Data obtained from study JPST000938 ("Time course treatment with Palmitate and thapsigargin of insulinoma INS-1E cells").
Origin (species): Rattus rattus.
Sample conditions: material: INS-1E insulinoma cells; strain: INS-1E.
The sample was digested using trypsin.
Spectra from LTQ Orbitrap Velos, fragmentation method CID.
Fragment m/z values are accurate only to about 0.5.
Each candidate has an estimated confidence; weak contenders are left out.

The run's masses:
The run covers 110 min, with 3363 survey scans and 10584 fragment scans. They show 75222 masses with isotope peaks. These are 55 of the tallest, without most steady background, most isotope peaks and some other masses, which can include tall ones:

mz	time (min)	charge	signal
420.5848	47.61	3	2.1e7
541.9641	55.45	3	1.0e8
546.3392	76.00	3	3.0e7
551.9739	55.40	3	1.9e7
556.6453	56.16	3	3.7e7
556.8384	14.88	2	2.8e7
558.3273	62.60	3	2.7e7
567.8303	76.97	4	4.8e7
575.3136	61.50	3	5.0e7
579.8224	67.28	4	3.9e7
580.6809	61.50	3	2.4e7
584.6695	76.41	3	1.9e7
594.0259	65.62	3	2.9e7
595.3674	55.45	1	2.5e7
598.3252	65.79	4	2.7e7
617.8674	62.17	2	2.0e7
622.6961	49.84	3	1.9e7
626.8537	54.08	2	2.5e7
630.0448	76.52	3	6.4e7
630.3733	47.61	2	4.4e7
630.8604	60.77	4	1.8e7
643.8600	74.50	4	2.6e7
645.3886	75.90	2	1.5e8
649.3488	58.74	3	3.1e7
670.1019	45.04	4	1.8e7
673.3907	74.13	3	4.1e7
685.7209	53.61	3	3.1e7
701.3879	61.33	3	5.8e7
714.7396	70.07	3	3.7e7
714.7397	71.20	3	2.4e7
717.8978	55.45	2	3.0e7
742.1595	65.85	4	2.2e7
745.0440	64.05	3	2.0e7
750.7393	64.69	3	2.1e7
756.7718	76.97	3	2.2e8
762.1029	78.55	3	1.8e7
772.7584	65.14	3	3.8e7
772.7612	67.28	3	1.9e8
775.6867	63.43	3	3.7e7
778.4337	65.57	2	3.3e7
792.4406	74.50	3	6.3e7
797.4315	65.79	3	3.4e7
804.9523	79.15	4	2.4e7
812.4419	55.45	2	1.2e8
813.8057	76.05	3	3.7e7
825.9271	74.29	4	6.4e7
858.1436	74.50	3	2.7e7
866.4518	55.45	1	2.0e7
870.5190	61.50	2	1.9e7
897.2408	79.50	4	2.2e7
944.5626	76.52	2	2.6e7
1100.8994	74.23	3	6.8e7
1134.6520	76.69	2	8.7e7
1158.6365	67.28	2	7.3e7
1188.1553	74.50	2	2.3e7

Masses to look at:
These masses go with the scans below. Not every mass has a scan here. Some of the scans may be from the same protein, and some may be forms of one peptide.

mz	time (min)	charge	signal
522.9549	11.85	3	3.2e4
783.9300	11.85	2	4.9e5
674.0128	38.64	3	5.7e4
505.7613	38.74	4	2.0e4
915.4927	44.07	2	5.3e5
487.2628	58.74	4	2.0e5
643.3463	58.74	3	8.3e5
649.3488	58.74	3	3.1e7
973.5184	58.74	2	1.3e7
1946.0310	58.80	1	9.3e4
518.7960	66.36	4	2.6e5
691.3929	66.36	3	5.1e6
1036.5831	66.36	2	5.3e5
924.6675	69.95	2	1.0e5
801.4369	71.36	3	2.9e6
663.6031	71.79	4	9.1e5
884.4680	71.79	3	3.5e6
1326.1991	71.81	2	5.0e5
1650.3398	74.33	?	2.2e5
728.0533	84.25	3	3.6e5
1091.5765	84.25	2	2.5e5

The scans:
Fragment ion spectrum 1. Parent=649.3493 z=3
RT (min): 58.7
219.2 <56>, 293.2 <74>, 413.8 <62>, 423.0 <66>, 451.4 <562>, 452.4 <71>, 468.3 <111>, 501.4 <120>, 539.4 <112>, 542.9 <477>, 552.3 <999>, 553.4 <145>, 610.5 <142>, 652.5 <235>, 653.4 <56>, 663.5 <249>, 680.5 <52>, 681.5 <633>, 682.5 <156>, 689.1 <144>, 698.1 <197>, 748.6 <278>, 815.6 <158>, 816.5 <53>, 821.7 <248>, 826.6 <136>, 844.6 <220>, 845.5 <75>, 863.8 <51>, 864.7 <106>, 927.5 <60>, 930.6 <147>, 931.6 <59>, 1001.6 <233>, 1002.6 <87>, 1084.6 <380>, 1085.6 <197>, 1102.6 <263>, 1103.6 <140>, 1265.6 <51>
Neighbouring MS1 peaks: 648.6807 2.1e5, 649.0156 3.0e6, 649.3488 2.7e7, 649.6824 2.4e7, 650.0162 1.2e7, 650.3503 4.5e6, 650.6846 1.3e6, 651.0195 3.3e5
Peptide: [iTRAQ8plex]-YALYDATYETK[iTRAQ8plex] [99%]
What each peak is: 423.0 y4 2+, 451.4 y1, 452.4 y1 iso1, 468.3 b1, 501.4 b6 2+, 539.4 b2, 542.9 b7-H2O 2+, 552.3 y2 or b7 2+, 652.5 b3, 653.4 b3 iso1, 663.5 y3-H2O, 681.5 y3, 682.5 y3 iso1, 689.1 b9-H2O 2+, 698.1 b9 2+, 748.6 b10 2+, 815.6 b4, 816.5 b4 iso1, 826.6 y4-H2O, 844.6 y4, 845.5 y4 iso1, 927.5 y5-H2O, 930.6 b5, 931.6 b5 iso1, 1001.6 b6, 1002.6 b6 iso1, 1084.6 b7-H2O, 1085.6 b7-H2O iso1, 1102.6 b7, 1103.6 b7 iso1, 1265.6 b8

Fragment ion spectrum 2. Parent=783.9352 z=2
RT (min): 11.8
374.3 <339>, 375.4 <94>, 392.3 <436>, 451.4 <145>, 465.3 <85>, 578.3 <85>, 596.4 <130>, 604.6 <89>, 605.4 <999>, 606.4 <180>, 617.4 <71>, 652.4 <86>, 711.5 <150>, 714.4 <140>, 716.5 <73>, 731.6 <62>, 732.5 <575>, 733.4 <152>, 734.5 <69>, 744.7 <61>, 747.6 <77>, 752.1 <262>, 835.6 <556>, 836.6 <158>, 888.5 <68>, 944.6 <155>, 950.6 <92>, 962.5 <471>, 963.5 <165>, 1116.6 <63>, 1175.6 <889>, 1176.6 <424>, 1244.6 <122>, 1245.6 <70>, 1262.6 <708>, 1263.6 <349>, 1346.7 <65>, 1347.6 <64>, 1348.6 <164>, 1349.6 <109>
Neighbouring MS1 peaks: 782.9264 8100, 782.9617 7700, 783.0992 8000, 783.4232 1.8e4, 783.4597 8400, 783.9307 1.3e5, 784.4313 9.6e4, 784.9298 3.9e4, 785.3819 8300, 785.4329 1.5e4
Peptide: [iTRAQ8plex]-SPQDTEPGK[iTRAQ8plex] [90%]
What each peak is: 392.3 b1, 451.4 y1, 605.4 y3, 606.4 y3 iso1, 617.4 b3, 714.4 b4-H2O, 716.5 y4-H2O, 732.5 b4, 733.4 b4 iso1, 835.6 y5, 836.6 y5 iso1, 944.6 b6-H2O, 950.6 y6, 962.5 b6, 963.5 b6 iso1, 1116.6 b8, 1175.6 y8, 1176.6 y8 iso1

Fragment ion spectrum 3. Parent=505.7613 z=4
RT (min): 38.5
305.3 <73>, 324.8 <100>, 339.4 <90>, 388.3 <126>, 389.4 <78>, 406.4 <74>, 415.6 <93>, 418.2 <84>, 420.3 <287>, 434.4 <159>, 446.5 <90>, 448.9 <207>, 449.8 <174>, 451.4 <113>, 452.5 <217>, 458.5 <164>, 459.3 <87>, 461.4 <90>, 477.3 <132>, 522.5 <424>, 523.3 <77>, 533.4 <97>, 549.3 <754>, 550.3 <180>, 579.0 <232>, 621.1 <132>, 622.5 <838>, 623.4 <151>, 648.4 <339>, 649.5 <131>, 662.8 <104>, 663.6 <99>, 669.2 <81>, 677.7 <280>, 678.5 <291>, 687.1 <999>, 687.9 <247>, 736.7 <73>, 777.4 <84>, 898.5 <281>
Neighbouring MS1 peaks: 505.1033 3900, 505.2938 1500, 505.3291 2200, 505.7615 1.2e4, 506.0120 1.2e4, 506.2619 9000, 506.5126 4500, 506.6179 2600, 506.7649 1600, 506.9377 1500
Peptide: [iTRAQ8plex]-DEVESLM[Oxidation]C[Carbamidomethyl]EK[iTRAQ8plex]R [99%]
What each peak is: 415.6 y7 3+, 420.3 b1, 448.9 y4 2+, 458.5 y8 3+, 522.5 y5 2+, 549.3 b2, 550.3 b2 iso1, 579.0 y6 2+, 622.5 y7 2+, 648.4 b3, 649.5 b3 iso1, 687.1 y8 2+, 777.4 b4

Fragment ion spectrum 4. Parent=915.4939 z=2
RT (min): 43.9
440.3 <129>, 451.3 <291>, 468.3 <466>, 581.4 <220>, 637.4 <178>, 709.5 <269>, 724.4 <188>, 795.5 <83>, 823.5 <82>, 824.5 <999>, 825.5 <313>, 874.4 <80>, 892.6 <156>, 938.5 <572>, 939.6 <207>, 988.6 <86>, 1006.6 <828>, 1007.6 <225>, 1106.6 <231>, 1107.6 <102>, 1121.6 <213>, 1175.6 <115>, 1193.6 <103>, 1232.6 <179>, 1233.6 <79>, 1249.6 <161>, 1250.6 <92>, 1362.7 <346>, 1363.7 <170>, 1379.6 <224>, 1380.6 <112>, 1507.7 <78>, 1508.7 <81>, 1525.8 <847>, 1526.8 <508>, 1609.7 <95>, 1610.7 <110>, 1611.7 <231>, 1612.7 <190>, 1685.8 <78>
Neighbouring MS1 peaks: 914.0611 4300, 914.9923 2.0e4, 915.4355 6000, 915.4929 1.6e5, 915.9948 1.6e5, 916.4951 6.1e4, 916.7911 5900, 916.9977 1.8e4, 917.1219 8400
Peptide: [iTRAQ8plex]-YLQDNPASGEK[iTRAQ8plex] [99%]
What each peak is: 440.3 a1, 451.3 y1, 468.3 b1, 581.4 b2, 637.4 y3, 709.5 b3, 724.4 y4, 795.5 y5, 824.5 b4, 825.5 b4 iso1, 874.4 y6-H2O, 892.6 y6, 938.5 b5, 939.6 b5 iso1, 988.6 y7-H2O, 1006.6 y7, 1007.6 y7 iso1, 1106.6 b7, 1107.6 b7 iso1, 1121.6 y8, 1175.6 b8-H2O, 1193.6 b8, 1232.6 b9-H2O or y9-NH3, 1249.6 y9, 1362.7 y10, 1363.7 y10 iso1, 1379.6 b10, 1380.6 b10 iso1

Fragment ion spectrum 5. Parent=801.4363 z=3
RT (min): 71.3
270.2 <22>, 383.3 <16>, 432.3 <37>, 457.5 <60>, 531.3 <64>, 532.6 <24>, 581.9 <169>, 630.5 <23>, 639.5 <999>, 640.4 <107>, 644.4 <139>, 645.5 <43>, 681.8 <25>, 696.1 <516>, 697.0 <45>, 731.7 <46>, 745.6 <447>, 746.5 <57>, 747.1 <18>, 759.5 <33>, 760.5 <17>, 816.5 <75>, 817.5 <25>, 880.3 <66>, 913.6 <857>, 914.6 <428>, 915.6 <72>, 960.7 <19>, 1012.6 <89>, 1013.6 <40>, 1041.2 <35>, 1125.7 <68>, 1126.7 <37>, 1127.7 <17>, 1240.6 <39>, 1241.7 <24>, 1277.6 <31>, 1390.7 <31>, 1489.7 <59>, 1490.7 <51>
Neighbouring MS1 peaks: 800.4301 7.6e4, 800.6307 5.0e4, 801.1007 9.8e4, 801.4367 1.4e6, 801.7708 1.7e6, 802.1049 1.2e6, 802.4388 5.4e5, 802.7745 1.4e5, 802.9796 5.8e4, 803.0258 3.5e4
Peptide: [iTRAQ8plex]-W[Dioxidation]RPIASDDIVPGDIVSIGR [70%]
What each peak is: 432.3 y4, 457.5 y9 2+, 531.3 y5, 581.9 b7 2+, 639.5 b8 2+, 644.4 y6, 645.5 y6 iso1, 696.1 b9 2+, 745.6 b10 2+, 759.5 y7, 760.5 y7 iso1, 816.5 y8, 817.5 y8 iso1, 880.3 b13 2+, 913.6 y9, 914.6 y9 iso1, 960.7 b5, 1012.6 y10, 1013.6 y10 iso1, 1125.7 y11, 1126.7 y11 iso1, 1240.6 y12, 1241.7 y12 iso1, 1277.6 b8, 1390.7 b9, 1489.7 b10, 1490.7 b10 iso1

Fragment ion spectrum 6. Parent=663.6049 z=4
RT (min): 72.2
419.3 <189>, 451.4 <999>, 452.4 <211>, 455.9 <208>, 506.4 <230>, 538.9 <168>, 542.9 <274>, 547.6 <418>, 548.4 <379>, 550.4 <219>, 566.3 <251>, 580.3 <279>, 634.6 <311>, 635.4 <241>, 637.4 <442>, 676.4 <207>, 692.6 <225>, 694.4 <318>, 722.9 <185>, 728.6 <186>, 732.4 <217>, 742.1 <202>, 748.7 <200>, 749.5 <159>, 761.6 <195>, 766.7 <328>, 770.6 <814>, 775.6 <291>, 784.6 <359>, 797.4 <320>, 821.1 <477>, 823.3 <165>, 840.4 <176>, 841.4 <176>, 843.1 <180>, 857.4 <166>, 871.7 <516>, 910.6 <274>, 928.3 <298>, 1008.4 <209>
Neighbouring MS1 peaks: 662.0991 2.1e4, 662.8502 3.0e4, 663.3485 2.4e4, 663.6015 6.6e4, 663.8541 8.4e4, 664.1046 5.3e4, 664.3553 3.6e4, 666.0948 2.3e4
Peptide: [iTRAQ8plex]-NFAC[Carbamidomethyl]LTTGDVIAINYNEK[iTRAQ8plex] [99%]
What each peak is: 419.3 b1, 451.4 y1, 452.4 y1 iso1, 542.9 y6 2+, 566.3 b2, 580.3 y2, 637.4 b3, 676.4 y3-H2O, 692.6 b10 2+, 694.4 y3, 742.1 y10 2+, 761.6 y11-H2O 2+, 770.6 y11 2+, 775.6 b12-H2O 2+, 784.6 b12 2+, 797.4 b4, 821.1 y12 2+, 840.4 y4-NH3, 857.4 y4, 871.7 y13 2+, 910.6 b5, 928.3 y14 2+, 1008.4 y15 2+

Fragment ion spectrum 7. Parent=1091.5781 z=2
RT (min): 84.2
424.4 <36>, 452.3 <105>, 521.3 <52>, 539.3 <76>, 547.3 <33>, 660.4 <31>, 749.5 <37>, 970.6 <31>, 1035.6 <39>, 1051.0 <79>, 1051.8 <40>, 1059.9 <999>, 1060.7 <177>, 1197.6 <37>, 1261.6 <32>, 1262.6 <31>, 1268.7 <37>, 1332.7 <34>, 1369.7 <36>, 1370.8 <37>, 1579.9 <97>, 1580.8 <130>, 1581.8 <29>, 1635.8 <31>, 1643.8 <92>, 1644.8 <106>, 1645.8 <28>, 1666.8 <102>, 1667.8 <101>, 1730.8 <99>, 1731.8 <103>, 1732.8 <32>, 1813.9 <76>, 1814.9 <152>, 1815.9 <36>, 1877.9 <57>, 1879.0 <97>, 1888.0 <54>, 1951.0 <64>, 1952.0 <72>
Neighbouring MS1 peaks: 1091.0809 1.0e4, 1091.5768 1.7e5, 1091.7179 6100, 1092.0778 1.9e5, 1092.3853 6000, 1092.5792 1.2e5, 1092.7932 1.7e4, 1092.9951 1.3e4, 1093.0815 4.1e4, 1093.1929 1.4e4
Peptide: [iTRAQ8plex]-FSPLTANLM[Oxidation]NLLAEN[Deamidated]GR [95%]
What each peak is: 424.4 a1, 452.3 b1, 521.3 b2-H2O, 539.3 b2, 547.3 y5, 660.4 y6, 749.5 b4, 1035.6 b7, 1261.6 y11, 1262.6 y11 iso1, 1332.7 y12, 1635.8 b12, 1643.8 y15, 1644.8 y15 iso1, 1730.8 y16, 1731.8 y16 iso1, 1951.0 b15, 1952.0 b15 iso1

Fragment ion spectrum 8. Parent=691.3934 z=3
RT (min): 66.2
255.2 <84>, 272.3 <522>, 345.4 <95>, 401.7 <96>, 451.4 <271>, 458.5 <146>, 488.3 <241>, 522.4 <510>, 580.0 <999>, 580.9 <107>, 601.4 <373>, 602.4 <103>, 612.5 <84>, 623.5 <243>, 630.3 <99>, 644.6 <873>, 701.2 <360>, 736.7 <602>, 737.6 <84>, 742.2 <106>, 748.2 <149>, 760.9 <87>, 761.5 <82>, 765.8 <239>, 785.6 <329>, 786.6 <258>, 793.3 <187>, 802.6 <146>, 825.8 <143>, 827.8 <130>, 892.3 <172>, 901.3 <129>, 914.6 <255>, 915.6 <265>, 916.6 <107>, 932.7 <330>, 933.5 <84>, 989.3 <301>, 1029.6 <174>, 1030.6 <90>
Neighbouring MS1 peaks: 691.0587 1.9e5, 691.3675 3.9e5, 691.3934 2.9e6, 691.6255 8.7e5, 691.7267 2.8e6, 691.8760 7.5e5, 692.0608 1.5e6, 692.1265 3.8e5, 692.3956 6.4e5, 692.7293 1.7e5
Peptide: [iTRAQ8plex]-RVELLQDELALSEPR [99%]
What each peak is: 255.2 y2-NH3, 272.3 y2, 345.4 b3 2+, 488.3 y4, 522.4 b6 2+, 580.0 b7 2+, 601.4 y5, 602.4 y5 iso1, 644.6 b8 2+, 701.2 b9 2+, 736.7 b10 2+, 748.2 y13-H2O 2+, 785.6 y7, 793.3 b11 2+, 802.6 b4, 827.8 b12-H2O 2+, 901.3 b13 2+, 914.6 y8, 915.6 b5, 916.6 b5 iso1, 1029.6 y9, 1030.6 y9 iso1

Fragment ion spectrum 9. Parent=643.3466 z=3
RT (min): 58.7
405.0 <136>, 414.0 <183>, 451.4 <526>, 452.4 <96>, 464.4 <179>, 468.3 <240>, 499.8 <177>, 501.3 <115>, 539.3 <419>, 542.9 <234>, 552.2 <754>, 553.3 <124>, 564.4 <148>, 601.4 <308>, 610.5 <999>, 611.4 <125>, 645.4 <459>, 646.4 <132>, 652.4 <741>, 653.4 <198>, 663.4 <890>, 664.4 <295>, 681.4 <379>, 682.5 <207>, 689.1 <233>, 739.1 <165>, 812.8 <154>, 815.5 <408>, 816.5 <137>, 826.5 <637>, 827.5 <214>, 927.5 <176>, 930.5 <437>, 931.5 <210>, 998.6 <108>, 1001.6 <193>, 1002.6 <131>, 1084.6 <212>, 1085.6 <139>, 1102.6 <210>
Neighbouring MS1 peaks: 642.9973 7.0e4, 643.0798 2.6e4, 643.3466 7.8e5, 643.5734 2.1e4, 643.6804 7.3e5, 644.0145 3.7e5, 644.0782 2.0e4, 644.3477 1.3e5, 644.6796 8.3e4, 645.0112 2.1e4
Compared with scan 1, the neutral mass is about 18.01 Da lighter. Shared peaks include that scan's b2, b3, b4, b5, b6, b6 2+, b7 and y1. Moved by the same mass, divided by the ion's charge: that scan's b9 2+ to 689.1, y3 to 663.4, y4 to 826.5, y4 2+ to 414.0.
Peptide: [iTRAQ8plex]-YALYDATYE[Dehydrated]TK[iTRAQ8plex] [60%]; alternatively [iTRAQ8plex]-YALYDAT[Dehydrated]YETK[iTRAQ8plex] [15%]; alternatively [iTRAQ8plex]-YALYDATYET[Dehydrated]K[iTRAQ8plex] [10%]
The site of the modification is ambiguous.
What each peak is (top candidate): 414.0 y4 2+, 451.4 y1, 452.4 y1 iso1, 464.4 y5 2+, 468.3 b1, 499.8 y6 2+, 501.3 b6 2+, 539.3 b2, 542.9 b7-H2O 2+, 552.2 b7 2+, 645.4 y3-H2O, 652.4 b3, 653.4 b3 iso1, 663.4 y3, 664.4 y3 iso1, 689.1 b9 2+, 815.5 b4, 816.5 b4 iso1, 826.5 y4, 827.5 y4 iso1, 927.5 y5, 930.5 b5, 931.5 b5 iso1, 998.6 y6, 1001.6 b6, 1002.6 b6 iso1, 1084.6 b7-H2O, 1085.6 b7-H2O iso1, 1102.6 b7

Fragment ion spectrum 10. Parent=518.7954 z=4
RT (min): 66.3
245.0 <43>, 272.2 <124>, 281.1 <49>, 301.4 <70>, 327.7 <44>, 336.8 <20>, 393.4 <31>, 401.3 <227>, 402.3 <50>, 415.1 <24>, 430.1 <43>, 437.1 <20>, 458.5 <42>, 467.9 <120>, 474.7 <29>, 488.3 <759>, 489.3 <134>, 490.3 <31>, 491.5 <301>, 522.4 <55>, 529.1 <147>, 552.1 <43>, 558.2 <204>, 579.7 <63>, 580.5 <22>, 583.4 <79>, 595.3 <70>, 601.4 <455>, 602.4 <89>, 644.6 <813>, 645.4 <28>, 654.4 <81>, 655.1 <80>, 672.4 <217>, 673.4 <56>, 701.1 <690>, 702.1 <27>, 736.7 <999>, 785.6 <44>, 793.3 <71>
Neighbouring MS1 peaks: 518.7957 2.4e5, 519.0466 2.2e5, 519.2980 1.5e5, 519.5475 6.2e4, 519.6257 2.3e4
The same neutral mass as scan 8, at another charge and at about the same time. Shared peaks include scan 8's b6 2+, b8 2+, b9 2+, b10 2+, y2, y4 and y5.
Peptide: [iTRAQ8plex]-RVELLQDELALSEPR [99%]
What each peak is: 272.2 y2, 393.4 y7 2+, 401.3 y3, 402.3 y3 iso1, 488.3 y4, 489.3 y4 iso1, 522.4 b6 2+, 583.4 y5-H2O, 601.4 y5, 602.4 y5 iso1, 644.6 b8 2+, 654.4 y6-H2O, 672.4 y6, 673.4 y6 iso1, 701.1 b9 2+, 736.7 b10 2+

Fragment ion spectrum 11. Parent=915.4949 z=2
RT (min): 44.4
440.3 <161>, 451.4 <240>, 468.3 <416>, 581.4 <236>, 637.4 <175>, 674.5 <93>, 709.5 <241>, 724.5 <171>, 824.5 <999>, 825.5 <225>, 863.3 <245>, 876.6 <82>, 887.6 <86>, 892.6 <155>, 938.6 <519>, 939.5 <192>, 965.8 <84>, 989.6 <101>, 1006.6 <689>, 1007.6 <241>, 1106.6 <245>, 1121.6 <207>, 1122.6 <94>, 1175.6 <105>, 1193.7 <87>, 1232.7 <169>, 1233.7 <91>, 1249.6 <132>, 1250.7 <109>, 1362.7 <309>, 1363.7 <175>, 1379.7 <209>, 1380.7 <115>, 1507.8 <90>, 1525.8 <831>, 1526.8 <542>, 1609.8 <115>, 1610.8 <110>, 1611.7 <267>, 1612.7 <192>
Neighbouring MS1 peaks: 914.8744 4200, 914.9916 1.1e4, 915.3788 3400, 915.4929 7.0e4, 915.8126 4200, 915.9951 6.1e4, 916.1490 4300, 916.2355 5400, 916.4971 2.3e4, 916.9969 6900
The same precursor as scan 4. Shared peaks include scan 4's y1, y3, y4, y6, y7, y8, y9 and y10.
Peptide: [iTRAQ8plex]-YLQDNPASGEK[iTRAQ8plex] [99%]
What each peak is: 440.3 a1, 451.4 y1, 468.3 b1, 581.4 b2, 637.4 y3, 709.5 b3, 724.5 y4, 824.5 b4, 825.5 b4 iso1, 892.6 y6, 938.6 b5, 939.5 b5 iso1, 989.6 y7-NH3, 1006.6 y7, 1007.6 y7 iso1, 1106.6 b7, 1121.6 y8, 1122.6 y8 iso1, 1175.6 b8-H2O, 1193.7 b8, 1232.7 b9-H2O or y9-NH3, 1249.6 y9, 1250.7 b9, 1362.7 y10, 1363.7 y10 iso1, 1379.7 b10, 1380.7 b10 iso1

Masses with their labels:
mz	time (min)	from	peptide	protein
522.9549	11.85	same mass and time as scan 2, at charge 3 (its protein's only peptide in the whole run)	[iTRAQ8plex]-SPQDTEPGK[iTRAQ8plex]	Parm1 (rests on one peptide)
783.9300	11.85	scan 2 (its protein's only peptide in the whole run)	[iTRAQ8plex]-SPQDTEPGK[iTRAQ8plex]	Parm1 (rests on one peptide)
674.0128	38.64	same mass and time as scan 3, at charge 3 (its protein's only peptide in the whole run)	[iTRAQ8plex]-DEVESLM[Oxidation]C[Carbamidomethyl]EK[iTRAQ8plex]R	Pkn1 (rests on one peptide)
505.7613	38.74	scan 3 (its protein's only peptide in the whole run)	[iTRAQ8plex]-DEVESLM[Oxidation]C[Carbamidomethyl]EK[iTRAQ8plex]R	Pkn1 (rests on one peptide)
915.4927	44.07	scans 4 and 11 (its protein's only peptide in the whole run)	[iTRAQ8plex]-YLQDNPASGEK[iTRAQ8plex]	Cyp51a1 (rests on one peptide)
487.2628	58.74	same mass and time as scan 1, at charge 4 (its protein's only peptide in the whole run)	[iTRAQ8plex]-YALYDATYETK[iTRAQ8plex]	Cfl1 (rests on one peptide)
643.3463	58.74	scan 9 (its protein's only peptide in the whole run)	[iTRAQ8plex]-YALYDATYE[Dehydrated]TK[iTRAQ8plex] (site uncertain)	Cfl1 (rests on one peptide)
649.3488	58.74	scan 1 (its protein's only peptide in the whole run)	[iTRAQ8plex]-YALYDATYETK[iTRAQ8plex]	Cfl1 (rests on one peptide)
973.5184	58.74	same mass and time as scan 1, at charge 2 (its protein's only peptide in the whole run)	[iTRAQ8plex]-YALYDATYETK[iTRAQ8plex]	Cfl1 (rests on one peptide)
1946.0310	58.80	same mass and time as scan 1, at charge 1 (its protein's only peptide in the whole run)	[iTRAQ8plex]-YALYDATYETK[iTRAQ8plex]	Cfl1 (rests on one peptide)
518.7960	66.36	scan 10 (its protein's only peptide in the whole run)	[iTRAQ8plex]-RVELLQDELALSEPR	Ppp1r21 (rests on one peptide)
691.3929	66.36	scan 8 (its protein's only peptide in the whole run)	[iTRAQ8plex]-RVELLQDELALSEPR	Ppp1r21 (rests on one peptide)
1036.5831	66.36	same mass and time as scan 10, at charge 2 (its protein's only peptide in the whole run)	[iTRAQ8plex]-RVELLQDELALSEPR	Ppp1r21 (rests on one peptide)
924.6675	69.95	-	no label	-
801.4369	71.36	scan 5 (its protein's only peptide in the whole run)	[iTRAQ8plex]-W[Dioxidation]RPIASDDIVPGDIVSIGR (uncertain)	Atp13a1, if the peptide is right (rests on one peptide)
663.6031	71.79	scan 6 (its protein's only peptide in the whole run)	[iTRAQ8plex]-NFAC[Carbamidomethyl]LTTGDVIAINYNEK[iTRAQ8plex]	Ufd1 (rests on one peptide)
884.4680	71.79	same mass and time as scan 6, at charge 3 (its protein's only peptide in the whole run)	[iTRAQ8plex]-NFAC[Carbamidomethyl]LTTGDVIAINYNEK[iTRAQ8plex]	Ufd1 (rests on one peptide)
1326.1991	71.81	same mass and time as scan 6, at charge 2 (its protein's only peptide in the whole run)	[iTRAQ8plex]-NFAC[Carbamidomethyl]LTTGDVIAINYNEK[iTRAQ8plex]	Ufd1 (rests on one peptide)
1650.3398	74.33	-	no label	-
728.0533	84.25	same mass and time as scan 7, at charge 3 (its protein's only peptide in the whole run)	[iTRAQ8plex]-FSPLTANLM[Oxidation]NLLAEN[Deamidated]GR	Atp5po (rests on one peptide)
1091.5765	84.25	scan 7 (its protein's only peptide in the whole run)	[iTRAQ8plex]-FSPLTANLM[Oxidation]NLLAEN[Deamidated]GR	Atp5po (rests on one peptide)